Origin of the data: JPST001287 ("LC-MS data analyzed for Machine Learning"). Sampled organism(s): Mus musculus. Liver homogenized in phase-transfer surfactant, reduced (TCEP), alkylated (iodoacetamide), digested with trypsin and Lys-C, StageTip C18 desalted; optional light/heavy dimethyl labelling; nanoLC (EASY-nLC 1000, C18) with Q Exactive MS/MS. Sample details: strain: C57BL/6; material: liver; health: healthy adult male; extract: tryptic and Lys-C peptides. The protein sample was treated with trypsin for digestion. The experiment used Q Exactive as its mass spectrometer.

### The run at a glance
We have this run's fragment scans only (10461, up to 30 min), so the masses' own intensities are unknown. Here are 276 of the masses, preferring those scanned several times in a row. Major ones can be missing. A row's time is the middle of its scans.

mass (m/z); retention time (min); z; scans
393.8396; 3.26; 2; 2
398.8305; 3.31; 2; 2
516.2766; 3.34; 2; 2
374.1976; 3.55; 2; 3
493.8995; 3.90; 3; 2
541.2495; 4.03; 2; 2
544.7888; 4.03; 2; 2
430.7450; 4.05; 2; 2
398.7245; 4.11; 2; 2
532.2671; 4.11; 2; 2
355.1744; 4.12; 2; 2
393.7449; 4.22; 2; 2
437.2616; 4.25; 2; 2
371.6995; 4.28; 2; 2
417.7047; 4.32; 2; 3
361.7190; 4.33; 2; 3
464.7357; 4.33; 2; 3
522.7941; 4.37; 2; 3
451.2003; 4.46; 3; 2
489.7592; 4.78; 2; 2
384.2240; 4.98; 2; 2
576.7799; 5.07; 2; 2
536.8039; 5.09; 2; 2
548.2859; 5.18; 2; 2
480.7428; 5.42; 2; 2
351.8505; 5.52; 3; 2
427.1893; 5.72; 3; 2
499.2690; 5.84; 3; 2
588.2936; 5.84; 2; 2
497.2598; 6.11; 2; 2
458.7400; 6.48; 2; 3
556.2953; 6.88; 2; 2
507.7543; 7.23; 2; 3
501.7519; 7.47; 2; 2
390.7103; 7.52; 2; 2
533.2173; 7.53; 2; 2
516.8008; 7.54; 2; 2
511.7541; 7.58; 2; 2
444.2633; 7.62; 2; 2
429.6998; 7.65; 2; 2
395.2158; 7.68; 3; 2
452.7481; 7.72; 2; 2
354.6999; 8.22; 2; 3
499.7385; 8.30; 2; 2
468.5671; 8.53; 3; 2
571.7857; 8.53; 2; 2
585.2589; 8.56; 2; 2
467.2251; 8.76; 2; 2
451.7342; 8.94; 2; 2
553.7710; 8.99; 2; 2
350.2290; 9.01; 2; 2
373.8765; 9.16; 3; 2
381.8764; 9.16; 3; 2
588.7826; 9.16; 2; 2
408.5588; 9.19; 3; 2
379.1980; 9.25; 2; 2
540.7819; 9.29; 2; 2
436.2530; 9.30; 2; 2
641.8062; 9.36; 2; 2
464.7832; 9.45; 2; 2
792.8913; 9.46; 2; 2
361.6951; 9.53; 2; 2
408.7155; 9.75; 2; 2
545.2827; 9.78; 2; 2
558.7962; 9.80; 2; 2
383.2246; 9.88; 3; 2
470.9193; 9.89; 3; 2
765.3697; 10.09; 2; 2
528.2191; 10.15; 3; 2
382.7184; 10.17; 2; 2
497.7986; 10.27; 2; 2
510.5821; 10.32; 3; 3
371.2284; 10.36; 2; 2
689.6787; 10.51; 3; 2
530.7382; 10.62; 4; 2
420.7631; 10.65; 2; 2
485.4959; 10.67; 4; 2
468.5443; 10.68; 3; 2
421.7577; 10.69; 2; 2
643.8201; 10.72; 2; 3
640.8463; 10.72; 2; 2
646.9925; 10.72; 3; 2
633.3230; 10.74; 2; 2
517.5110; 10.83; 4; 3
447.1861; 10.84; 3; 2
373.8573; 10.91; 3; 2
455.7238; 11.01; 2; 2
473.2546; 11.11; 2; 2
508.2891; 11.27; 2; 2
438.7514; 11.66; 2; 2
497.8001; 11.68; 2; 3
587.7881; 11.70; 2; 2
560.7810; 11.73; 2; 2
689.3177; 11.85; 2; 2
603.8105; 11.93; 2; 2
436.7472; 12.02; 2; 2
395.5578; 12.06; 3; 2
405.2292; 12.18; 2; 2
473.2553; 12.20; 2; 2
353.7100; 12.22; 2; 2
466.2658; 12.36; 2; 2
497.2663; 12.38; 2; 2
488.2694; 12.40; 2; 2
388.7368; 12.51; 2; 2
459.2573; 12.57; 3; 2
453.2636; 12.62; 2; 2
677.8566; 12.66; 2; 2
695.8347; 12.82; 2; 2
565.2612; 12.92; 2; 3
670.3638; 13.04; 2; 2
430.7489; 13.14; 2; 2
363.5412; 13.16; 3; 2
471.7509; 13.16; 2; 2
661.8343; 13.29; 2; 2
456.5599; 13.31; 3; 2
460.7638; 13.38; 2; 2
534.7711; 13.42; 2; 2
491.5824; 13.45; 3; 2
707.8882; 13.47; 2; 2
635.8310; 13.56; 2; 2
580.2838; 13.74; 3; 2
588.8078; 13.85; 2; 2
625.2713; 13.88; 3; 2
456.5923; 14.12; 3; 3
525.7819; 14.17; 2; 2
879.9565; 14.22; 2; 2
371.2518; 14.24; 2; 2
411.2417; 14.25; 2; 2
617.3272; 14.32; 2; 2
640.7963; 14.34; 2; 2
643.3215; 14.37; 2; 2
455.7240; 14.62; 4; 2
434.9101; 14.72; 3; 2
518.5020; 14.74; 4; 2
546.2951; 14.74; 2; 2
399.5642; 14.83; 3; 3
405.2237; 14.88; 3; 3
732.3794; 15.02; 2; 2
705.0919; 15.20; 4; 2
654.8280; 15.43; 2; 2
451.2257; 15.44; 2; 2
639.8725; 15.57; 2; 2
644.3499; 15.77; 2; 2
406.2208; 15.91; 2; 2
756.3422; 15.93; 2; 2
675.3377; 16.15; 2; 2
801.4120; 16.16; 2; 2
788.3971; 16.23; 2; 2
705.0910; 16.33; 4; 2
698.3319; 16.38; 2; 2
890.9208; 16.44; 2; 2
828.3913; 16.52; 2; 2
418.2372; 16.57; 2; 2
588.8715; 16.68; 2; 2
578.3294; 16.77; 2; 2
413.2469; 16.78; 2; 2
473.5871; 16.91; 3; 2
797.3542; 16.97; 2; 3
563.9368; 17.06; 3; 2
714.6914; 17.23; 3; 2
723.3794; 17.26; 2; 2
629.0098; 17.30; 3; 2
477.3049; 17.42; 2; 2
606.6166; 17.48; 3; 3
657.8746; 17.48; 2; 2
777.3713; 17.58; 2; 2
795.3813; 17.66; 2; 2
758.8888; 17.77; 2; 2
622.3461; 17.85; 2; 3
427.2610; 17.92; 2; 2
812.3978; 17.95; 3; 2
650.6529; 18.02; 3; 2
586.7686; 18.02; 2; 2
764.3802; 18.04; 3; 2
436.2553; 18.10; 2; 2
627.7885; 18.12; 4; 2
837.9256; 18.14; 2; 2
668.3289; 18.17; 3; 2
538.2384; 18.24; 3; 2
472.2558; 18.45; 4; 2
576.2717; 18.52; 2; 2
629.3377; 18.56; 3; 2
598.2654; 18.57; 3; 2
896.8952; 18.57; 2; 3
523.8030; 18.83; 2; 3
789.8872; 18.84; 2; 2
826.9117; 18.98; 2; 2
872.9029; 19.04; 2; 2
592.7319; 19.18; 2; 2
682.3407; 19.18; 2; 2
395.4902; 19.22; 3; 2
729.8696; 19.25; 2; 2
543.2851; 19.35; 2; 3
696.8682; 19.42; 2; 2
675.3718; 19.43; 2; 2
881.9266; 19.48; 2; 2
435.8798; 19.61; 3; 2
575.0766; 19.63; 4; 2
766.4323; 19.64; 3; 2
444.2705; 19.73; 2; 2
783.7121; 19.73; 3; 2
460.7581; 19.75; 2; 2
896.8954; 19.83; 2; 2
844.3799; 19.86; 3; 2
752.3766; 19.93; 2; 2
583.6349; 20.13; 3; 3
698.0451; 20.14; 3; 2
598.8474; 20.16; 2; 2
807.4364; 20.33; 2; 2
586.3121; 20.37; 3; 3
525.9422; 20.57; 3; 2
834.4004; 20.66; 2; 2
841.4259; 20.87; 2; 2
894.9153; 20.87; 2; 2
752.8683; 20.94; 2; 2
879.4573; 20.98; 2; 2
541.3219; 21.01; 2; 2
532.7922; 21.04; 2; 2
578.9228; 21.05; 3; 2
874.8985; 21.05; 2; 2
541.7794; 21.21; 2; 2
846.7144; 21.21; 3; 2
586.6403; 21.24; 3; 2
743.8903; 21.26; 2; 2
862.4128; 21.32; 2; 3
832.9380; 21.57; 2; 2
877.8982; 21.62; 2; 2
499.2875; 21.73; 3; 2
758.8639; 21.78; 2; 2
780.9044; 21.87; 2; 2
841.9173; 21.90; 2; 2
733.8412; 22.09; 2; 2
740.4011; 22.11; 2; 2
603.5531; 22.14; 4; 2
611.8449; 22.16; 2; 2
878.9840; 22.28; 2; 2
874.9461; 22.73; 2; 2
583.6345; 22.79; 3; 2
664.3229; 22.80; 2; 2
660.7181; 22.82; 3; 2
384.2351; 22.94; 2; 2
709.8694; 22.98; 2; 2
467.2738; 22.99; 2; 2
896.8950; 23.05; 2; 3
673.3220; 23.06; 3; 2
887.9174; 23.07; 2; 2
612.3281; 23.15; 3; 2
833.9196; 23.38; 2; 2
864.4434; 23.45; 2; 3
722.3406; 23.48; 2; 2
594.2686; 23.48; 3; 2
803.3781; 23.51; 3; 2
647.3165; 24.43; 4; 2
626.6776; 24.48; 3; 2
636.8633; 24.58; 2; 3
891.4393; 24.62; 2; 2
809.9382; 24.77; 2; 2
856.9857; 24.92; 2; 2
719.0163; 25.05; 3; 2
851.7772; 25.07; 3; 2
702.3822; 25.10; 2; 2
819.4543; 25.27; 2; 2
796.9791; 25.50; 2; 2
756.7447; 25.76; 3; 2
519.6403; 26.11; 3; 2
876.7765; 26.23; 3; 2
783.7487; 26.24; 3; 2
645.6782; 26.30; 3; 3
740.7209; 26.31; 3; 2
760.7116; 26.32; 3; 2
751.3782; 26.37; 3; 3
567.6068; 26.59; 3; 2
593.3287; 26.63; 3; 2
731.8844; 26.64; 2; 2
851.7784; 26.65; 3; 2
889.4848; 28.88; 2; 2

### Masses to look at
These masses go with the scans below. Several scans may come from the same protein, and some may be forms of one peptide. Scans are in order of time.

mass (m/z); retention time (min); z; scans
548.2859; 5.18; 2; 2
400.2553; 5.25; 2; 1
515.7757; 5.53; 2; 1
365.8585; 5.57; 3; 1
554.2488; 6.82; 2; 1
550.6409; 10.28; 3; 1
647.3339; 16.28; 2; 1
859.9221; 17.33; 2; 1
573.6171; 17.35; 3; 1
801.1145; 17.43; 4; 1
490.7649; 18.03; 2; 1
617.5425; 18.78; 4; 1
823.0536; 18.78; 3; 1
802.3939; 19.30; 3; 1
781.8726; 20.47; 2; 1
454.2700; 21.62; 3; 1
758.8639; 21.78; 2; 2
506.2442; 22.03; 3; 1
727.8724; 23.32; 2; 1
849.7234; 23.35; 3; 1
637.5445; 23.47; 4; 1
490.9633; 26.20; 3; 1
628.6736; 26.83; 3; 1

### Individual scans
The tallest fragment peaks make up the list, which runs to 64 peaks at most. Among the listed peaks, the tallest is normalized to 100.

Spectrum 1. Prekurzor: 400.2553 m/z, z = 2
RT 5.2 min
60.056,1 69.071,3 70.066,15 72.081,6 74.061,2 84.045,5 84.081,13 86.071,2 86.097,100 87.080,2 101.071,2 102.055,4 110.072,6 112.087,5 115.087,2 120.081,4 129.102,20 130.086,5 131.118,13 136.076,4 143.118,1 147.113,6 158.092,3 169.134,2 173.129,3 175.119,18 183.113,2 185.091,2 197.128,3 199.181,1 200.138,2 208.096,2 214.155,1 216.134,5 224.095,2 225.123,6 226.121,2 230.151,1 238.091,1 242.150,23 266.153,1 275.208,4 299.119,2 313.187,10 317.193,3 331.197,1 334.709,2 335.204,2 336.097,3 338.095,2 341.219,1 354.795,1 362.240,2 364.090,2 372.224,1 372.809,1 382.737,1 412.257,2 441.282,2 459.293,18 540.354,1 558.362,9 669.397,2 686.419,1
Top candidate: IQVPSKK
Confidence: 99%
Runners-up: nothing close
Source protein: Selenium-binding protein 2 (Selenbp2, Q63836) (or a close relative)
Peak identities: 70.066 immonium P | 72.081 immonium V | 84.045 immonium Q-17 | 84.081 immonium K-17 | 86.097 immonium L/I | 101.071 immonium Q | 129.102 y1-18 | 130.086 y1-17 | 147.113 y1 | 169.134 int. VP-28 | 185.091 int. PS | 197.128 int. VP | 214.155 a2 | 216.134 int. SK | 225.123 b2-17 | 230.151 y4^2+ | 242.150 b2 | 275.208 y2 | 313.187 int. PSK | 334.709 y6-18^2+ | 335.204 y6-17^2+ | 341.219 b3 | 362.240 y3 | 412.257 int. VPSK | 441.282 y4-18 | 459.293 y4 | 540.354 y5-18 | 558.362 y5 | 669.397 y6-17 | 686.419 y6

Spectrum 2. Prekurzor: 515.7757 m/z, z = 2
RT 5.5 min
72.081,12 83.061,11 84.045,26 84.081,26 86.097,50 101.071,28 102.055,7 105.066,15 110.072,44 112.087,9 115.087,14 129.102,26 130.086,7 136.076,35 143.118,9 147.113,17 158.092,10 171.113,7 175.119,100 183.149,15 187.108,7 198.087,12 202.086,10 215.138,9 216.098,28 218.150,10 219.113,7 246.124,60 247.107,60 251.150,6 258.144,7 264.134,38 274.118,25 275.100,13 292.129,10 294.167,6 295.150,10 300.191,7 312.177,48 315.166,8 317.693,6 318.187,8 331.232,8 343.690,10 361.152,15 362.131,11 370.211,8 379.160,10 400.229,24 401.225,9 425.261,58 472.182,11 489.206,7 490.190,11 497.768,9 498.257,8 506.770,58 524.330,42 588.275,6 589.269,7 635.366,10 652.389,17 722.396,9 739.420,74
Top candidate: QYSQVIHR
Confidence: 99%
Runners-up: nothing close
Source protein: Selenium-binding protein 2 (Selenbp2, Q63836) (or a close relative)
Peak identities: 72.081 immonium V | 84.045 immonium Q-17 | 86.097 immonium L/I | 101.071 a1 | 110.072 immonium H | 112.087 immonium R-17 | 136.076 immonium Y | 158.092 y1-17 | 175.119 y1 | 198.087 int. SQ-18 | 216.098 int. SQ | 251.150 int. IH | 264.134 a2 | 274.118 b2-18 | 275.100 b2-17 | 292.129 b2 | 294.167 y2-18 | 295.150 y2-17 | 312.177 y2 | 315.166 int. SQV | 318.187 y5-17^2+ | 361.152 b3-18 | 362.131 b3-17 | 370.211 y6^2+ | 379.160 b3 | 425.261 y3 | 489.206 b4-18 | 490.190 b4-17 | 506.770 precursor-18^2+ | 524.330 y4 | 588.275 b5-18 | 635.366 y5-17 | 652.389 y5 | 722.396 y6-17 | 739.420 y6

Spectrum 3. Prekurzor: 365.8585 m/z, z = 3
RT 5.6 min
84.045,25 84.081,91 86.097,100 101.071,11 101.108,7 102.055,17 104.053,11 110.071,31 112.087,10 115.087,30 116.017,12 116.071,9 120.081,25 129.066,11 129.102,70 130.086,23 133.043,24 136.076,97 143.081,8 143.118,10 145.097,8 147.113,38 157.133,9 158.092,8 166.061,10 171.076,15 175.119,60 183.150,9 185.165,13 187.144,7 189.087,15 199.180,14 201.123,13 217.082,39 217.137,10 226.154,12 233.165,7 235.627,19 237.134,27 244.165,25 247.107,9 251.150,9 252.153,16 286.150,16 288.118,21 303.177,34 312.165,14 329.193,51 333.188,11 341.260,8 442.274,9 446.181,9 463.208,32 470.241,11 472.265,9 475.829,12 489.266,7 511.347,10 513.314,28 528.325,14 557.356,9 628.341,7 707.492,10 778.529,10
Top candidate: KLVEYC(cam)QR
Confidence: 98%
Runners-up: nothing close
Source protein: Cytosolic 10-formyltetrahydrofolate dehydrogenase (Aldh1l1, Q8R0Y6)
Peak identities: 84.045 immonium E-18 | 84.081 immonium K-17 | 86.097 immonium L/I | 101.071 immonium Q | 101.108 a1 | 102.055 immonium E | 112.087 immonium R-17 | 133.043 immonium C(cam) | 136.076 immonium Y | 158.092 y1-17 | 175.119 y1 | 286.150 y2-17 | 303.177 y2 | 341.260 b3 | 446.181 y3-17 | 463.208 y3

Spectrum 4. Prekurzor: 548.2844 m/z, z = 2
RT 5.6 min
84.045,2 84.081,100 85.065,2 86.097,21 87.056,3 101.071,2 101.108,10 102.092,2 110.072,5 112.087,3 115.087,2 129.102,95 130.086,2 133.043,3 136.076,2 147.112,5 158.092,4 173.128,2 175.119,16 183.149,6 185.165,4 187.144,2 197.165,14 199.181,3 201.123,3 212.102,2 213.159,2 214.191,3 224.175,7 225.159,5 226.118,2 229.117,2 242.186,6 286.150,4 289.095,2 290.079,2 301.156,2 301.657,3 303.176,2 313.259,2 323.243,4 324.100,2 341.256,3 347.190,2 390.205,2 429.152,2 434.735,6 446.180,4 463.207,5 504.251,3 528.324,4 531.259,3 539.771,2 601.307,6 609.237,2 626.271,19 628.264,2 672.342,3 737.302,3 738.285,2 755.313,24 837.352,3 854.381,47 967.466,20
Same neutral mass as scan 3, in a different charge state and at about the same time. The peaks in common include that scan's b3, y1, y2 and y3.
Top candidate: KLVEYC(cam)QR
Confidence: 99%
Runners-up: nothing close
Source protein: Cytosolic 10-formyltetrahydrofolate dehydrogenase (Aldh1l1, Q8R0Y6)
Peak identities: 84.045 immonium E-18 | 84.081 immonium K-17 | 86.097 immonium L/I | 101.071 immonium Q | 101.108 a1 | 112.087 immonium R-17 | 133.043 immonium C(cam) | 136.076 immonium Y | 158.092 y1-17 | 175.119 y1 | 185.165 int. LV-28 | 201.123 int. VE-28 | 213.159 int. LV | 214.191 a2 | 224.175 b2-18 | 225.159 b2-17 | 229.117 int. VE | 242.186 b2 | 286.150 y2-17 | 289.095 int. C(cam)Q | 303.176 y2 | 313.259 a3 | 323.243 b3-18 | 324.100 int. YC(cam) | 341.256 b3 | 446.180 y3-17 | 463.207 y3 | 539.771 precursor-17^2+ | 626.271 y4 | 737.302 y5-18 | 738.285 y5-17 | 755.313 y5 | 837.352 y6-17 | 854.381 y6 | 967.466 y7

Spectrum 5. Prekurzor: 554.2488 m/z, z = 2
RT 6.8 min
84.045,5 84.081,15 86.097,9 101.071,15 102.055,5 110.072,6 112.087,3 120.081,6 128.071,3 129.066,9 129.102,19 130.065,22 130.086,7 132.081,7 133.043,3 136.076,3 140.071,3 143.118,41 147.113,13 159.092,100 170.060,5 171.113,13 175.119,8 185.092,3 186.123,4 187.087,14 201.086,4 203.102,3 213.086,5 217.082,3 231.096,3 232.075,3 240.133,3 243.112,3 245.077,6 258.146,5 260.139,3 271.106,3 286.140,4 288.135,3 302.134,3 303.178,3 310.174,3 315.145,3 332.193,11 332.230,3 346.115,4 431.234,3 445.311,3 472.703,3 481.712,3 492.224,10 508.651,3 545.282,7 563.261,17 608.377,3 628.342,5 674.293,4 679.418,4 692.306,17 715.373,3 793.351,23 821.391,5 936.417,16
Top candidate: GAWTEAC(cam)GQK
Confidence: 99%
Runners-up: nothing close
Source protein: Cytosolic 10-formyltetrahydrofolate dehydrogenase (Aldh1l1, Q8R0Y6)
Peak identities: 84.045 immonium E-18 | 84.081 immonium K-17 | 101.071 a2 | 102.055 immonium E | 129.066 b2 | 129.102 y1-18 | 130.086 y1-17 | 133.043 immonium C(cam) | 147.113 y1 | 159.092 immonium W | 201.086 int. EA | 203.102 int. TE-28 | 213.086 int. TE-18 | 231.096 int. TE | 232.075 int. AC(cam) | 258.146 y2-17 | 260.139 int. WT-28 | 288.135 int. WT | 302.134 int. TEA | 315.145 b3 | 332.193 y3 | 492.224 y4 | 563.261 y5 | 674.293 y6-18 | 692.306 y6 | 793.351 y7

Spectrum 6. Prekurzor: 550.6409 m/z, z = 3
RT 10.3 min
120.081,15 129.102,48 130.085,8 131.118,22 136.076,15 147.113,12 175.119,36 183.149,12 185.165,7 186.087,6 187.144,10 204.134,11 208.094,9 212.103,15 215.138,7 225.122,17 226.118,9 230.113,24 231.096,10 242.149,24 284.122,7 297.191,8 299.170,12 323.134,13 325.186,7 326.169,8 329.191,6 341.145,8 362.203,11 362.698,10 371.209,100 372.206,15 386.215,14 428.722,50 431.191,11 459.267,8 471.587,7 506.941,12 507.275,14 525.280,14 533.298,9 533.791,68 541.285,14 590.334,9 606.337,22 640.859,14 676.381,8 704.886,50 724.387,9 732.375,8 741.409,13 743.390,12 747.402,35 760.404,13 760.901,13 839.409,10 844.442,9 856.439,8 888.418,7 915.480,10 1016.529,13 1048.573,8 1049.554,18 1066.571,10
Top candidate: IQGATIPIN(deam)QARPNR
Confidence: 99%
Runners-up: nothing close
Source protein: Cytosolic 10-formyltetrahydrofolate dehydrogenase (Aldh1l1, Q8R0Y6)
Peak identities: 175.119 y1 | 186.087 int. QG | 187.144 int. TI-28 | 212.103 int. PN | 215.138 int. TI | 225.122 b2-17 | 230.113 int. GAT | 242.149 b2 | 299.170 b3 | 326.169 int. PIN(deam) | 362.698 y6-17^2+ | 371.209 y6^2+ | 386.215 y3 | 428.722 y7^2+ | 533.791 y9^2+ | 590.334 y10^2+ | 640.859 y11^2+ | 676.381 y12^2+ | 704.886 y13^2+ | 724.387 y6-17 | 741.409 y6 | 760.404 y14-17^2+ | 760.901 y14-17^2+ isotope | 839.409 y7-17 | 856.439 y7 | 1049.554 y9-17 | 1066.571 y9

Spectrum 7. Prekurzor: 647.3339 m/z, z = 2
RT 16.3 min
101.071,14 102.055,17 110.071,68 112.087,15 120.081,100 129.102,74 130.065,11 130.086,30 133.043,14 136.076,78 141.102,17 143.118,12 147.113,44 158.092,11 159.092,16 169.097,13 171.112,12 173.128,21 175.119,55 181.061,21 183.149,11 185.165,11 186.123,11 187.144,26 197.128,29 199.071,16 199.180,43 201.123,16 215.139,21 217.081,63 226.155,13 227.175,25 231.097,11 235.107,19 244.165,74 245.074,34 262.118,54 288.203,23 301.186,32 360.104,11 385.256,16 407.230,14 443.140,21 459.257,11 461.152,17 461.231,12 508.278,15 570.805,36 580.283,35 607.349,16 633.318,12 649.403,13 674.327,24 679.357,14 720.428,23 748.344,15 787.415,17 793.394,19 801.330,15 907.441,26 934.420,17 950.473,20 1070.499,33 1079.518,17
Top candidate: DEDTIIVTYPK
Confidence: 99%
Runners-up: nothing close
Source protein: Sulfotransferase 2A8 (Sult2a8, Q8BGL3)
Peak identities: 102.055 immonium E | 129.102 y1-18 | 130.086 y1-17 | 136.076 immonium Y | 147.113 y1 | 217.081 a2 | 226.155 y2-18 | 244.165 y2 | 245.074 b2 | 360.104 b3 | 407.230 y3 | 443.140 b4-18 | 461.152 b4 | 508.278 y4 | 607.349 y5 | 720.428 y6

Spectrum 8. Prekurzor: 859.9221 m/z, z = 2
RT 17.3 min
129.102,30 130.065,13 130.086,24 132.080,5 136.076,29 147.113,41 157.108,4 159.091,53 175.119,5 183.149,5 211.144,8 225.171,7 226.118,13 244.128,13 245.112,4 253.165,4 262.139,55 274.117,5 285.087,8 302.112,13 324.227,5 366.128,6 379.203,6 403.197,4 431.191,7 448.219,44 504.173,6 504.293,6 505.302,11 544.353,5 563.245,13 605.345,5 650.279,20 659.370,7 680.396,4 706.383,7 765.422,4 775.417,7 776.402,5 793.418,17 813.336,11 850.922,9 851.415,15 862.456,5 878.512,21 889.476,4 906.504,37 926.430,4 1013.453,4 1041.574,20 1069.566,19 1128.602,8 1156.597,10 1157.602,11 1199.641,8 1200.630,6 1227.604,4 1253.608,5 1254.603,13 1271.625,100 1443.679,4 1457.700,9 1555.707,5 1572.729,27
Top candidate: RLYATTSLYSDWDK
Confidence: 99%
Runners-up: nothing close
Source protein: Selenium-binding protein 2 (Selenbp2, Q63836)
Peak identities: 129.102 y1-18 | 130.086 y1-17 | 136.076 immonium Y | 147.113 y1 | 159.091 immonium W | 244.128 y2-18 | 245.112 y2-17 | 253.165 b2-17 | 262.139 y2 | 274.117 int. DW-28 | 302.112 int. DW | 366.128 int. YSD | 431.191 y3-17 | 448.219 y3 | 504.173 int. SDWD | 504.293 b4 | 563.245 y4 | 605.345 b5 | 650.279 y5 | 706.383 b6 | 765.422 a7 | 793.418 b7 | 813.336 y6 | 850.922 precursor-18^2+ | 851.415 precursor-17^2+ | 878.512 a8 | 889.476 b8-17 | 906.504 b8 | 926.430 y7 | 1013.453 y8 | 1041.574 a9 | 1069.566 b9 | 1128.602 a10 | 1156.597 b10 | 1157.602 b10 isotope | 1253.608 b11-18 | 1254.603 b11-17 | 1271.625 b11 | 1457.700 b12 | 1555.707 b13-17 | 1572.729 b13

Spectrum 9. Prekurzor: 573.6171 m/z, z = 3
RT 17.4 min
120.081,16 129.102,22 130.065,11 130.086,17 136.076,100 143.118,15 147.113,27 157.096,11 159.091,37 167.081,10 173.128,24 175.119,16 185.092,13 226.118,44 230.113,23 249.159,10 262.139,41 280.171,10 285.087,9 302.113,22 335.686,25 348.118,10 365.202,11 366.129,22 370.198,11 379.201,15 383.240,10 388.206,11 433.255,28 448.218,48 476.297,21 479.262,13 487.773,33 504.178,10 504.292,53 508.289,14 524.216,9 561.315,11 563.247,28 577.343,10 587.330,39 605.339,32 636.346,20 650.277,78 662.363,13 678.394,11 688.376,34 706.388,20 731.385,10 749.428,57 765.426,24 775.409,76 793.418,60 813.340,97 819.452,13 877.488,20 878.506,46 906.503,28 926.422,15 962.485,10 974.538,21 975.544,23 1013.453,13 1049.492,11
Same neutral mass as scan 8, in a different charge state and at about the same time. Shared peaks include scan 8's y1, y2, y3, y4, y5, y6, y7 and y8.
Top candidate: RLYATTSLYSDWDK
Confidence: 99%
Runners-up: nothing close
Source protein: Selenium-binding protein 2 (Selenbp2, Q63836)
Peak identities: 129.102 y1-18 | 130.086 y1-17 | 136.076 immonium Y | 147.113 y1 | 159.091 immonium W | 262.139 y2 | 302.113 int. DW | 348.118 int. YSD-18 | 366.129 int. YSD | 388.206 b7-18^2+ | 433.255 b3 | 448.218 y3 | 476.297 a4 | 504.292 b4 | 563.247 y4 | 577.343 a5 | 587.330 b5-18 | 605.339 b5 | 650.277 y5 | 678.394 a6 | 688.376 b6-18 | 706.388 b6 | 765.426 a7 | 775.409 b7-18 | 793.418 b7 | 813.340 y6 | 878.506 a8 | 906.503 b8 | 926.422 y7 | 1013.453 y8
Further peaks fit a co-eluting peptide: AVPQLQGYLR (2+), giving 175.119 y1 | 508.289 y4 | 636.346 y5 | 749.428 y6 | 877.488 y7 | 974.538 y8

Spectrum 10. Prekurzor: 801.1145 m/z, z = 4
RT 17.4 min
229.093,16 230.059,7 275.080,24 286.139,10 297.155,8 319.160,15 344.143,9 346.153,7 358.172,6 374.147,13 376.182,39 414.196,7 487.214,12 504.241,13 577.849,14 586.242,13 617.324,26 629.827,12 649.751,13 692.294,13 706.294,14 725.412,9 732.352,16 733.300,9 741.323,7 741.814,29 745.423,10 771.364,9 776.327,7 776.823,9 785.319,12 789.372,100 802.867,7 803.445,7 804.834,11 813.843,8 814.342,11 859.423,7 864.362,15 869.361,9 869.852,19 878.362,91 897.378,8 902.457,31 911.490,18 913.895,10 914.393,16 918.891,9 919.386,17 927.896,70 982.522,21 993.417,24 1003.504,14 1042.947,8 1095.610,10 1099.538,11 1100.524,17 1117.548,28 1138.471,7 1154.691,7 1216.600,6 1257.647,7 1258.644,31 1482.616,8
Top candidate: C(cam)NVSNTHTSHC(cam)LASGEVMVNTLGDLQGN(deam)GK
Confidence: 95%
Runners-up: nothing close
Source protein: Selenium-binding protein 2 (Selenbp2, Q63836)
Peak identities: 275.080 b2 | 286.139 int. GEV | 319.160 y3 | 346.153 a3 | 358.172 y4-18 | 374.147 b3 | 376.182 y4 | 414.196 int. GDLQ | 487.214 y5-17 | 504.241 y5 | 617.324 y6 | 649.751 b11^2+ | 706.294 b12^2+ | 732.352 y7 | 733.300 b13-17^2+ | 741.814 b13^2+ | 771.364 y8-18 | 776.327 b14-18^2+ | 776.823 b14-17^2+ | 789.372 y8 | 804.834 b15-18^2+ | 813.843 b15^2+ | 814.342 b15^2+ isotope | 869.361 b16-18^2+ | 869.852 b16-17^2+ | 878.362 b16^2+ | 902.457 y9 | 918.891 b17-18^2+ | 919.386 b17-17^2+ | 927.896 b17^2+ | 993.417 b18^2+ | 1003.504 y10 | 1042.947 b19^2+ | 1099.538 y11-18 | 1100.524 y11-17 | 1117.548 y11 | 1138.471 b10 | 1482.616 b13

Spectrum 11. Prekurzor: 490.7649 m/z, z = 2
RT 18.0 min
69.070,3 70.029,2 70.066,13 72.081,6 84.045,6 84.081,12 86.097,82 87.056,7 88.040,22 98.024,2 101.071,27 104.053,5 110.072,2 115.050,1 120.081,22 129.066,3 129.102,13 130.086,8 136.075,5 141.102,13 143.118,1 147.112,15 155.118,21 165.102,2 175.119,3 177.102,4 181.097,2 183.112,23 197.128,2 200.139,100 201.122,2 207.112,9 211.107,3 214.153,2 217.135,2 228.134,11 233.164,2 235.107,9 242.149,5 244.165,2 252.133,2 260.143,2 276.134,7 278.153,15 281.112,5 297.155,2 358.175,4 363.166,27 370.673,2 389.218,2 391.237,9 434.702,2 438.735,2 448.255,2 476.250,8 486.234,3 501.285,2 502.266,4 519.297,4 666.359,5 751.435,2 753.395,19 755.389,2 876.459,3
Top candidate: NISFQIMK
Confidence: 99%
Runners-up: nothing close
Source protein: Sulfotransferase 2A8 (Sult2a8, Q8BGL3)
Peak identities: 84.045 immonium Q-17 | 84.081 immonium K-17 | 86.097 immonium L/I | 87.056 a1 | 101.071 immonium Q | 104.053 immonium M | 120.081 immonium F | 129.102 y1-18 | 130.086 y1-17 | 147.112 y1 | 183.112 int. IS-18 | 200.139 a2 | 201.122 int. IS | 207.112 int. SF-28 | 211.107 b2-17 | 214.153 int. QI-28 | 228.134 b2 | 235.107 int. SF | 242.149 int. QI | 260.143 y2-18 | 276.134 int. FQ | 278.153 y2 | 297.155 b3-18 | 363.166 int. SFQ | 389.218 int. FQI | 391.237 y3 | 476.250 int. ISFQ | 501.285 y4-18 | 502.266 y4-17 | 519.297 y4 | 666.359 y5 | 753.395 y6

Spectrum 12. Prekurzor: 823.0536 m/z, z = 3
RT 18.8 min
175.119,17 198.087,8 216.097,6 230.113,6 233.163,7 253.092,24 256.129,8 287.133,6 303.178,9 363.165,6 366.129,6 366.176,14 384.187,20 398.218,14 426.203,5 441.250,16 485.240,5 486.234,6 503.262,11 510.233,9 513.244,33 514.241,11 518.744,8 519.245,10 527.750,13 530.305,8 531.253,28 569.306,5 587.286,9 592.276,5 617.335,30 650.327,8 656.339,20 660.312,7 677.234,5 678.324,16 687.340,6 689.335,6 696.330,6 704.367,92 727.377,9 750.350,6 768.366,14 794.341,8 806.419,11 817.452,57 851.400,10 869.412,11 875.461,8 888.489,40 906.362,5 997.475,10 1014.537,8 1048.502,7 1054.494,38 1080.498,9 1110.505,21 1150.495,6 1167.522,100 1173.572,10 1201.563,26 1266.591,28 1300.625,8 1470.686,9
Top candidate: FLHDPSATQGFVGC(cys)ALSSNIQR
Confidence: 90%
Runners-up: nothing close
Source protein: Selenium-binding protein 2 (Selenbp2, Q63836) (or a close relative)
Peak identities: 175.119 y1 | 230.113 int. TQ | 233.163 a2 | 253.092 int. HD | 256.129 int. PSA | 287.133 int. TQG | 303.178 y2 | 366.176 int. LHD | 398.218 b3 | 426.203 b8-18^2+ | 513.244 b4 | 518.744 b10-18^2+ | 519.245 b10-18^2+ isotope | 527.750 b10^2+ | 530.305 y4 | 617.335 y5 | 687.340 y6-17 | 704.367 y6 | 750.350 b7-18 | 768.366 b7 | 817.452 y7 | 851.400 b8-18 | 869.412 b8 | 888.489 y8 | 997.475 b9 | 1054.494 b10 | 1110.505 y9 | 1150.495 y10-17 | 1167.522 y10 | 1173.572 a11 | 1201.563 b11 | 1266.591 y11 | 1300.625 b12 | 1470.686 y13

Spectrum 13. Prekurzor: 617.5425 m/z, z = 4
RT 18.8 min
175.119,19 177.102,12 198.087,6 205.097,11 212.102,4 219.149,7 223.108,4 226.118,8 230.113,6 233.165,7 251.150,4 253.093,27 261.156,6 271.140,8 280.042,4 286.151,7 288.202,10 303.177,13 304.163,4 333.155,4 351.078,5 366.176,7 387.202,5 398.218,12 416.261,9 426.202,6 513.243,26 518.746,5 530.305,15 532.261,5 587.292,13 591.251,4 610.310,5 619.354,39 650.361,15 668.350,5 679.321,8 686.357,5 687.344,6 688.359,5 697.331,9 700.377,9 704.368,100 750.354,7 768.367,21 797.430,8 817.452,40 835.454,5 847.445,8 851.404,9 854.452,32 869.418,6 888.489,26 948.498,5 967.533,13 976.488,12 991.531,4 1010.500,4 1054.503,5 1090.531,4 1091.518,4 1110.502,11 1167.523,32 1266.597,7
The same neutral mass as scan 12, in a different charge state and at about the same time. Recurring here: that scan's y2, y4, y6, y7, y8, y9, y10 and y11.
Top candidate: FLHDPSATQGFVGC(cys)ALSSNIQR
Confidence: 90%
Runners-up: nothing close
Source protein: Selenium-binding protein 2 (Selenbp2, Q63836) (or a close relative)
Peak identities: 175.119 y1 | 177.102 int. GF-28 | 205.097 int. GF | 212.102 int. TQ-18 | 230.113 int. TQ | 233.165 a2 | 251.150 int. LH | 253.093 int. HD | 261.156 b2 | 280.042 int. GC(cys) | 286.151 y2-17 | 303.177 y2 | 304.163 int. GFV | 333.155 int. QGF | 351.078 int. GC(cys)A | 366.176 int. LHD | 398.218 b3 | 416.261 y3 | 426.202 b8-18^2+ | 513.243 b4 | 518.746 b10-18^2+ | 530.305 y4 | 686.357 y6-18 | 687.344 y6-17 | 697.331 b6 | 704.368 y6 | 750.354 b7-18 | 768.367 b7 | 817.452 y7 | 851.404 b8-18 | 869.418 b8 | 888.489 y8 | 1054.503 b10 | 1110.502 y9 | 1167.523 y10 | 1266.597 y11

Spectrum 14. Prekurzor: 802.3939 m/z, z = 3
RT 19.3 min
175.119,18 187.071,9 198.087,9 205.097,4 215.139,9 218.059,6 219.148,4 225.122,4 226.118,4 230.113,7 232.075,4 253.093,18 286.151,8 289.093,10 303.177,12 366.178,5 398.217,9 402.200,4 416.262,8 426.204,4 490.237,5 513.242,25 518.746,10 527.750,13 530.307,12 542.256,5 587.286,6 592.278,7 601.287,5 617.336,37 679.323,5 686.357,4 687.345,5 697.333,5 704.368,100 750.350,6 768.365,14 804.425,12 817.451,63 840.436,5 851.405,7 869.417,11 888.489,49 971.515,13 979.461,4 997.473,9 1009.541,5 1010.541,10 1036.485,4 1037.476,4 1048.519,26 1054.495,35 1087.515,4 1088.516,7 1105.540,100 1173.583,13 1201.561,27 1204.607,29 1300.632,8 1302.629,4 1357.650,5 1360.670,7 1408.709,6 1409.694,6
Relative to scan 12, this peptide measures about 61.98 Da lighter. Shared peaks include that scan's b12, y1, y2, y4, y5, y6, y7 and y8. Shifted by that mass: scan 12's y9 to 1048.519, y10 to 1105.540, y11 to 1204.607, y13 to 1408.709.
Top candidate: FLHDPSATQGFVGC(cam)ALSSNIQR
Confidence: 99%
Runners-up: nothing close
Source protein: Selenium-binding protein 2 (Selenbp2, Q63836) (or a close relative)
Peak identities: 175.119 y1 | 205.097 int. GF | 218.059 int. GC(cam) | 230.113 int. TQ | 232.075 int. C(cam)A | 253.093 int. HD | 286.151 y2-17 | 289.093 int. GC(cam)A | 303.177 y2 | 366.178 int. LHD | 398.217 b3 | 402.200 int. LSSN | 416.262 y3 | 426.204 b8-18^2+ | 490.237 b9-18^2+ | 513.242 b4 | 518.746 b10-18^2+ | 527.750 b10^2+ | 530.307 y4 | 542.256 int. PSATQG | 601.287 b11^2+ | 617.336 y5 | 679.323 b13^2+ | 686.357 y6-18 | 687.345 y6-17 | 697.333 b6 | 704.368 y6 | 750.350 b7-18 | 768.365 b7 | 817.451 y7 | 851.405 b16^2+ | 869.417 b8 | 888.489 y8 | 979.461 b9-18 | 997.473 b9 | 1036.485 b10-18 | 1037.476 b10-17 | 1048.519 y9 | 1054.495 b10 | 1088.516 y10-17 | 1105.540 y10 | 1201.561 b11 | 1204.607 y11 | 1300.632 b12 | 1357.650 b13 | 1408.709 y13

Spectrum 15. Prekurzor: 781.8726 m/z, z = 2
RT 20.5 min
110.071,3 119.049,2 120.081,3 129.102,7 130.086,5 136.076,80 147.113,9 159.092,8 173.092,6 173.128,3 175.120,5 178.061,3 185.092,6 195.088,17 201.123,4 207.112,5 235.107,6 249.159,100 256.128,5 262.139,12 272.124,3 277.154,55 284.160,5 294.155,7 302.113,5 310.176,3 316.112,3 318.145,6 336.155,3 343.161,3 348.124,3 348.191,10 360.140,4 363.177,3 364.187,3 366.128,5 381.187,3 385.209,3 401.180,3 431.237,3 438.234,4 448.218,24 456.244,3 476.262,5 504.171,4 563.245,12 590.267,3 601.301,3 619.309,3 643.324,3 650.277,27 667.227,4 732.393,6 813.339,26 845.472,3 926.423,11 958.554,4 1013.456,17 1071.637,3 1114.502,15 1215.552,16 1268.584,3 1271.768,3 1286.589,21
Compared with scan 9, the neutral mass is about 156.10 Da lighter. Shared peaks include scan 9's y1, y2, y3, y4, y5, y6, y7 and y8. Shifted by that mass: scan 9's b3 to 277.154 (b2 here), b4 to 348.191 (b3 here).
Top candidate: LYATTSLYSDWDK
Confidence: 99%
Runners-up: nothing close
Source protein: Selenium-binding protein 2 (Selenbp2, Q63836)
Peak identities: 129.102 y1-18 | 130.086 y1-17 | 136.076 immonium Y | 147.113 y1 | 159.092 immonium W | 173.092 int. AT | 173.128 int. SL-28 | 201.123 int. SL | 207.112 int. YA-28 | 235.107 int. YA | 249.159 a2 | 262.139 y2 | 277.154 b2 | 302.113 int. DW | 318.145 int. YAT-18 | 336.155 int. YAT | 348.191 b3 | 364.187 int. SLY | 366.128 int. YSD | 448.218 y3 | 504.171 int. SDWD | 563.245 y4 | 619.309 b6-18 | 650.277 y5 | 732.393 b7-18 | 813.339 y6 | 926.423 y7 | 1013.456 y8 | 1114.502 y9 | 1215.552 y10 | 1268.584 y11-18 | 1286.589 y11

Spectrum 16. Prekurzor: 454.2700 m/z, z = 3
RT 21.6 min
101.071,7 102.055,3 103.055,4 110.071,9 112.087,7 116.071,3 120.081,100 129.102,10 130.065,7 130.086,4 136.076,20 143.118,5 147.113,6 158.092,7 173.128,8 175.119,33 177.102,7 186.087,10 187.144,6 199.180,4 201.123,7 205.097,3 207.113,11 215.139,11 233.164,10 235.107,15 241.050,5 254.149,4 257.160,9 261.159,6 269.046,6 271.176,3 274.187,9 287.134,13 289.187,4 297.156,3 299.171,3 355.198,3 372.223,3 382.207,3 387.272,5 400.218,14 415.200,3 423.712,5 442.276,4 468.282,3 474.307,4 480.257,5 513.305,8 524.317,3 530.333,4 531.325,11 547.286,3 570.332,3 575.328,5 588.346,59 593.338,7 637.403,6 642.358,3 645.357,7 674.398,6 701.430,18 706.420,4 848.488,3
Top candidate: LTGQIFLGGSIVR
Confidence: 99%
Runners-up: nothing close
Source protein: Selenium-binding protein 2 (Selenbp2, Q63836)
Peak identities: 101.071 immonium Q | 112.087 immonium R-17 | 120.081 immonium F | 158.092 y1-17 | 173.128 int. SI-28 | 175.119 y1 | 186.087 int. GQ | 187.144 a2 | 201.123 int. SI | 215.139 b2 | 233.164 int. IF-28 | 254.149 b3-18 | 257.160 y2-17 | 261.159 int. IF | 274.187 y2 | 287.134 int. TGQ | 299.171 int. GQI | 372.223 a4 | 382.207 b4-18 | 387.272 y3 | 400.218 b4 | 474.307 y4 | 513.305 b5 | 531.325 y5 | 570.332 y6-18 | 588.346 y6 | 642.358 b6-18 | 701.430 y7

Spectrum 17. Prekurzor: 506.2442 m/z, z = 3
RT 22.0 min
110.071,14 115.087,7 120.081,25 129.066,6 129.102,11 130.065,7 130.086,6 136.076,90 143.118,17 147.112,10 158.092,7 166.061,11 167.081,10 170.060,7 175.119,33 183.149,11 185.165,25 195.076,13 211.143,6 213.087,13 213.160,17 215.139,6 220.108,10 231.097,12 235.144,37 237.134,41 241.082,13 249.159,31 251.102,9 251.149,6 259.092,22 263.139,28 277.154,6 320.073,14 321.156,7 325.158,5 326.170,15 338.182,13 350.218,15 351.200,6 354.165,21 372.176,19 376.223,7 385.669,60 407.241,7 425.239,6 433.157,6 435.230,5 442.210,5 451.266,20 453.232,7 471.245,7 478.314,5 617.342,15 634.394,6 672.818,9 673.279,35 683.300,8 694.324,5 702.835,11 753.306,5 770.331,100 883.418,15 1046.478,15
Top candidate: EEIVYLPC(cys)IYR
Confidence: 90%
Runners-up: nothing close
Source protein: Selenium-binding protein 2 (Selenbp2, Q63836) (or a close relative)
Peak identities: 136.076 immonium Y | 158.092 y1-17 | 175.119 y1 | 183.149 int. LP-28 | 185.165 int. IV-28 | 211.143 int. LP | 213.160 int. IV | 231.097 a2 | 235.144 int. VY-28 | 241.082 b2-18 | 249.159 int. YL-28 | 259.092 b2 | 263.139 int. VY | 277.154 int. YL | 320.073 int. PC(cys) | 321.156 y2-17 | 338.182 y2 | 354.165 b3-18 | 372.176 b3 | 376.223 int. IVY | 385.669 y5^2+ | 433.157 int. LPC(cys) | 442.210 y6^2+ | 451.266 y3 | 453.232 b4-18 | 471.245 b4 | 673.279 y4 | 753.306 y5-17 | 770.331 y5 | 883.418 y6 | 1046.478 y7

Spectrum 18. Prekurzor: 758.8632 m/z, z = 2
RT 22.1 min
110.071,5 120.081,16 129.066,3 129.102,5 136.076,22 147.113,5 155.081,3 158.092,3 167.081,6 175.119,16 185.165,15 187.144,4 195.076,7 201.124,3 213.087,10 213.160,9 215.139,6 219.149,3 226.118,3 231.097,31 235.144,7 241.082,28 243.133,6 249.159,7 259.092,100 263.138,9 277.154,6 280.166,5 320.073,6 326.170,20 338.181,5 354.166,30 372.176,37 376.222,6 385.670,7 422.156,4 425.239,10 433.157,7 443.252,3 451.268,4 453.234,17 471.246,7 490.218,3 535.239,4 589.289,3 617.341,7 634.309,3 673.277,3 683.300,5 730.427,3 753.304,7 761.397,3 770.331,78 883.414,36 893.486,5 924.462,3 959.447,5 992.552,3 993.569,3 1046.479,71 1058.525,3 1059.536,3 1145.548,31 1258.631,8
The same neutral mass as scan 17, at another charge and at about the same time. The peaks in common include that scan's y1, y2, y3, y4, y5, y5^2+, y6 and y7.
Top candidate: EEIVYLPC(cys)IYR
Confidence: 90%
Runners-up: nothing close
Source protein: Selenium-binding protein 2 (Selenbp2, Q63836) (or a close relative)
Peak identities: 136.076 immonium Y | 158.092 y1-17 | 175.119 y1 | 185.165 int. IV-28 | 213.160 int. IV | 215.139 int. EI-28 | 231.097 a2 | 235.144 int. VY-28 | 241.082 b2-18 | 243.133 int. EI | 249.159 int. YL-28 | 259.092 b2 | 263.138 int. VY | 277.154 int. YL | 320.073 int. PC(cys) | 338.181 y2 | 354.166 b3-18 | 372.176 b3 | 376.222 int. IVY | 385.670 y5^2+ | 433.157 int. LPC(cys) | 443.252 a4 | 451.268 y3 | 453.234 b4-18 | 471.246 b4 | 634.309 b5 | 673.277 y4 | 753.304 y5-17 | 770.331 y5 | 883.414 y6 | 1046.479 y7 | 1145.548 y8 | 1258.631 y9

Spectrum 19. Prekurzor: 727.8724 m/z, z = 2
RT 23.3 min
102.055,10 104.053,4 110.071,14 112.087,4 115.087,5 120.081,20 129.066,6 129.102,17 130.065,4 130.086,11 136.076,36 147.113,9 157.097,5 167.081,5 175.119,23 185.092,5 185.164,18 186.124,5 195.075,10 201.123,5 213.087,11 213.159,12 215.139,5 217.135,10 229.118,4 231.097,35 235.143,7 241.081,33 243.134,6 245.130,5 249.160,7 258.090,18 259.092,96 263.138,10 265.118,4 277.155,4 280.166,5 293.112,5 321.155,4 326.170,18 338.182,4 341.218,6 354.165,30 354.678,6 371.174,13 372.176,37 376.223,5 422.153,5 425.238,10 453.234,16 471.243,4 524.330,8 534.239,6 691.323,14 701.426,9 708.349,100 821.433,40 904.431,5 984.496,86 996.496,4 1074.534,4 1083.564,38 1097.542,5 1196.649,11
Against scan 17, this peptide measures about 61.98 Da lighter. The peaks in common include scan 17's b2, b3, b4, y1 and y2. Shifted by that mass, divided by the ion's charge: scan 17's y5 to 708.349, y5^2+ to 354.678, y6 to 821.433, y7 to 984.496.
Top candidate: EEIVYLPC(cam)IYR
Confidence: 99%
Runners-up: nothing close
Source protein: Selenium-binding protein 2 (Selenbp2, Q63836) (or a close relative)
Peak identities: 102.055 a1 | 112.087 immonium R-17 | 136.076 immonium Y | 175.119 y1 | 185.164 int. IV-28 | 213.159 int. IV | 215.139 int. EI-28 | 231.097 a2 | 235.143 int. VY-28 | 241.081 b2-18 | 243.134 int. EI | 249.160 int. YL-28 | 258.090 int. PC(cam) | 259.092 b2 | 263.138 int. VY | 277.155 int. YL | 321.155 y2-17 | 338.182 y2 | 354.165 b3-18 | 354.678 y5^2+ | 371.174 int. LPC(cam) | 372.176 b3 | 376.223 int. IVY | 453.234 b4-18 | 471.243 b4 | 534.239 int. YLPC(cam) | 691.323 y5-17 | 708.349 y5 | 821.433 y6 | 984.496 y7 | 1083.564 y8 | 1196.649 y9

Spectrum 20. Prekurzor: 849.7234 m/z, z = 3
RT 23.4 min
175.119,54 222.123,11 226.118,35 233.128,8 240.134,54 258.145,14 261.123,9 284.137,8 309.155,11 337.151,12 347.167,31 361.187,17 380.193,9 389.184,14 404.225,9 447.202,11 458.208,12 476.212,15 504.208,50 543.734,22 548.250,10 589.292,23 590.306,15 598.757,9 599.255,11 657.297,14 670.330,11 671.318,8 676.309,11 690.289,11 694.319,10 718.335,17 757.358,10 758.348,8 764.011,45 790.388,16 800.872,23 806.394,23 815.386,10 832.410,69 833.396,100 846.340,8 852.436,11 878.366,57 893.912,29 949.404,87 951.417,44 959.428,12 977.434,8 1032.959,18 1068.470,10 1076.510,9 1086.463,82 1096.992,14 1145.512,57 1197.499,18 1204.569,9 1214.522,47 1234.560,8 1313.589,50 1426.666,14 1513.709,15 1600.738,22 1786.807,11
Top candidate: KEPGAYDWSSIVQHAC(cam)ELEGDR
Confidence: 99%
Runners-up: nothing close
Source protein: Indolethylamine N-methyltransferase (Inmt, P40936)
Peak identities: 175.119 y1 | 226.118 int. PGA | 233.128 b5-18^2+ | 240.134 b2-18 | 258.145 b2 | 347.167 y3 | 389.184 int. PGAY | 476.212 y4 | 504.208 int. PGAYD | 543.734 y9^2+ | 589.292 y5 | 598.757 y10-18^2+ | 599.255 y10-17^2+ | 657.297 y11^2+ | 690.289 int. PGAYDW | 718.335 y6 | 757.358 y13^2+ | 764.011 y20^3+ | 800.872 y14^2+ | 878.366 y7 | 893.912 y15^2+ | 949.404 y8 | 951.417 y16^2+ | 1032.959 y17^2+ | 1068.470 y18^2+ | 1086.463 y9 | 1096.992 y19^2+ | 1145.512 y20^2+ | 1197.499 y10-17 | 1214.522 y10 | 1313.589 y11 | 1426.666 y12 | 1513.709 y13 | 1600.738 y14 | 1786.807 y15

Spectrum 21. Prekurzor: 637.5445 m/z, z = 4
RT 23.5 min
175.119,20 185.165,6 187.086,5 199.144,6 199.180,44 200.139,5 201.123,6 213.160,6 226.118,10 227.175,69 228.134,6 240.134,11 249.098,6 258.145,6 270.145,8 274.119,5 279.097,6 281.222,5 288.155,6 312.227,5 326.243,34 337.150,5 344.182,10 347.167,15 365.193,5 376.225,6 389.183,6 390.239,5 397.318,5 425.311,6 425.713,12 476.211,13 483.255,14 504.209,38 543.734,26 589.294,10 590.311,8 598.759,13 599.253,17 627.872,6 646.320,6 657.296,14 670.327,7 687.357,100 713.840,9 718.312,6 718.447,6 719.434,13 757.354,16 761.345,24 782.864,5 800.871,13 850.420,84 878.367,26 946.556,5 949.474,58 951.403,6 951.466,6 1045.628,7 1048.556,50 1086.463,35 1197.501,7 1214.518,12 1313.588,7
Same neutral mass as scan 20, at another charge and at about the same time. The peaks in common include that scan's y7, y9, y9^2+, y10, y11, y11^2+, y13^2+ and y14^2+.
Top candidate: KEPGAYDWSSIVQHAC(cam)ELEGDR
Confidence: 99%
Runners-up: nothing close
Source protein: Indolethylamine N-methyltransferase (Inmt, P40936)
Peak identities: 175.119 y1 | 226.118 int. PGA | 240.134 b2-18 | 258.145 b2 | 270.145 int. SSI-18 | 288.155 int. SSI | 347.167 y3 | 365.193 int. VQH | 389.183 int. PGAY | 476.211 y4 | 483.255 b5 | 504.209 int. PGAYD | 543.734 y9^2+ | 589.294 y5 | 598.759 y10-18^2+ | 599.253 y10-17^2+ | 646.320 b6 | 657.296 y11^2+ | 713.840 y12^2+ | 757.354 y13^2+ | 761.345 b7 | 800.871 y14^2+ | 878.367 y7 | 1086.463 y9 | 1197.501 y10-17 | 1214.518 y10 | 1313.588 y11

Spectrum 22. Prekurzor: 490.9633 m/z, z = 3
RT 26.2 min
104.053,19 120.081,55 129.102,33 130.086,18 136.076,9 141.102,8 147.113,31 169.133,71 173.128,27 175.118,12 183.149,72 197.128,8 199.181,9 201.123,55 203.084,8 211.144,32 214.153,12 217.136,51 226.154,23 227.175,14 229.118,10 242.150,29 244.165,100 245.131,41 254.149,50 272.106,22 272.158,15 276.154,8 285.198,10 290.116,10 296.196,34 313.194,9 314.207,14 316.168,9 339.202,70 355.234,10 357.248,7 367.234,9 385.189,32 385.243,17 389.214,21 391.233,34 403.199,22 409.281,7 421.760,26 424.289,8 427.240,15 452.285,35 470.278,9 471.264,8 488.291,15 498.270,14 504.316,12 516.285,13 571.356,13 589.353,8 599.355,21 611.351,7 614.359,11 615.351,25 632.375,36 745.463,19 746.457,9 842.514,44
Top candidate: LMASLLPIQLFPK
Confidence: 99%
Runners-up: nothing close
Source protein: Sulfotransferase 2A8 (Sult2a8, Q8BGL3)
Peak identities: 104.053 immonium M | 120.081 immonium F | 129.102 y1-18 | 130.086 y1-17 | 147.113 y1 | 173.128 int. SL-28 | 183.149 int. LP-28 | 199.181 int. LL-28 | 201.123 int. SL | 203.084 int. MA | 211.144 int. LP | 214.153 int. IQ-28 | 217.136 a2 | 226.154 y2-18 | 227.175 int. LL | 242.150 int. IQ | 244.165 y2 | 245.131 b2 | 254.149 int. ASL-18 | 272.106 int. MAS-18 | 272.158 int. ASL | 290.116 int. MAS | 296.196 int. SLL-18 | 314.207 int. SLL | 316.168 b3 | 339.202 int. PIQ | 355.234 int. IQL | 385.189 b4-18 | 385.243 int. ASLL | 389.214 int. QLF | 391.233 y3 | 403.199 b4 | 421.760 y7^2+ | 452.285 int. LPIQ | 488.291 a5 | 498.270 b5-18 | 504.316 y4 | 516.285 b5 | 599.355 int. PIQLF | 611.351 b6-18 | 615.351 y5-17 | 632.375 y5 | 745.463 y6 | 842.514 y7

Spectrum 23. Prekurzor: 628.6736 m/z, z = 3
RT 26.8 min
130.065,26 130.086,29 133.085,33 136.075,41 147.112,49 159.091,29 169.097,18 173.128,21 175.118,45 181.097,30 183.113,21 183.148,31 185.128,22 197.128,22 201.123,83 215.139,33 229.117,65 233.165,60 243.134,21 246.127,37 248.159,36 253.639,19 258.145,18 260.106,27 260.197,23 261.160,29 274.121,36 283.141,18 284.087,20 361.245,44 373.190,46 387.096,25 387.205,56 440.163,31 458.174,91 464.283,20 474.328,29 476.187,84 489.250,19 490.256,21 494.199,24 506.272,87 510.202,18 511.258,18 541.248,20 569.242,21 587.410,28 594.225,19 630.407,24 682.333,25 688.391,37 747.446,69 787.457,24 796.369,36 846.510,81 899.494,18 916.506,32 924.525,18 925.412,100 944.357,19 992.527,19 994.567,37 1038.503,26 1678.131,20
Top candidate: SGTHWLNEIVC(cam)LILTK
Confidence: 99%
Runners-up: nothing close
Source protein: Sulfotransferase 2A8 (Sult2a8, Q8BGL3)
Peak identities: 130.086 y1-17 | 147.112 y1 | 159.091 immonium W | 248.159 y2 | 361.245 y3 | 373.190 int. IVC(cam) | 387.205 int. C(cam)LI | 474.328 y4 | 541.248 a5 | 569.242 b5 | 587.410 y5 | 682.333 b6 | 747.446 y6 | 796.369 b7 | 846.510 y7 | 925.412 b8 | 1038.503 b9

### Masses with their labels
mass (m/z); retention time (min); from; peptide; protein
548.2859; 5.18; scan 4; KLVEYC(cam)QR; Aldh1l1
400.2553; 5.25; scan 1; IQVPSKK; Selenbp2 (or a close relative)
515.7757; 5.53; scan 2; QYSQVIHR; Selenbp2 (or a close relative)
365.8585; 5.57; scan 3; KLVEYC(cam)QR; Aldh1l1
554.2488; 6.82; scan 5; GAWTEAC(cam)GQK; Aldh1l1
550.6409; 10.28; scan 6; IQGATIPIN(deam)QARPNR; Aldh1l1
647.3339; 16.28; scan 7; DEDTIIVTYPK; Sult2a8
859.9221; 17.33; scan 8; RLYATTSLYSDWDK; Selenbp2
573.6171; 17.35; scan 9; RLYATTSLYSDWDK; Selenbp2
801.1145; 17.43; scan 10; C(cam)NVSNTHTSHC(cam)LASGEVMVNTLGDLQGN(deam)GK; Selenbp2
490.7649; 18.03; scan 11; NISFQIMK; Sult2a8
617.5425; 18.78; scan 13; FLHDPSATQGFVGC(cys)ALSSNIQR; Selenbp2 (or a close relative)
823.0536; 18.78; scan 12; FLHDPSATQGFVGC(cys)ALSSNIQR; Selenbp2 (or a close relative)
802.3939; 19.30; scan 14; FLHDPSATQGFVGC(cam)ALSSNIQR; Selenbp2 (or a close relative)
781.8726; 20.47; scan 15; LYATTSLYSDWDK; Selenbp2
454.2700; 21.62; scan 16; LTGQIFLGGSIVR; Selenbp2
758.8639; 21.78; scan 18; EEIVYLPC(cys)IYR; Selenbp2 (or a close relative)
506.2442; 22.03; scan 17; EEIVYLPC(cys)IYR; Selenbp2 (or a close relative)
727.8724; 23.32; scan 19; EEIVYLPC(cam)IYR; Selenbp2 (or a close relative)
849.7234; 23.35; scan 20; KEPGAYDWSSIVQHAC(cam)ELEGDR; Inmt
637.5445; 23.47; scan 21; KEPGAYDWSSIVQHAC(cam)ELEGDR; Inmt
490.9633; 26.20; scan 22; LMASLLPIQLFPK; Sult2a8
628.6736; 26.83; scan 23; SGTHWLNEIVC(cam)LILTK; Sult2a8

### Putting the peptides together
- Scans 1, 2, 8, 9, 10, 12, 13, 14, 15, 16, 17, 18 and 19: 8 peptides of Selenium-binding protein 2 (Selenbp2, Q63836). These scans cover residues 24-34, 55-62, 131-160, 255-276, 291-297, 345-357 and 398-411 of its 472 residues. 4 of the peptides could also come from a close relative.
- Scans 3, 4, 5 and 6: 3 peptides of Cytosolic 10-formyltetrahydrofolate dehydrogenase (Aldh1l1, Q8R0Y6). These scans cover residues 232-241, 540-554 and 757-764 of its 902 residues.
- Scans 7, 11, 22 and 23: 4 peptides of Sulfotransferase 2A8 (Sult2a8, Q8BGL3). These scans cover residues 34-60, 95-107 and 217-224 of its 282 residues.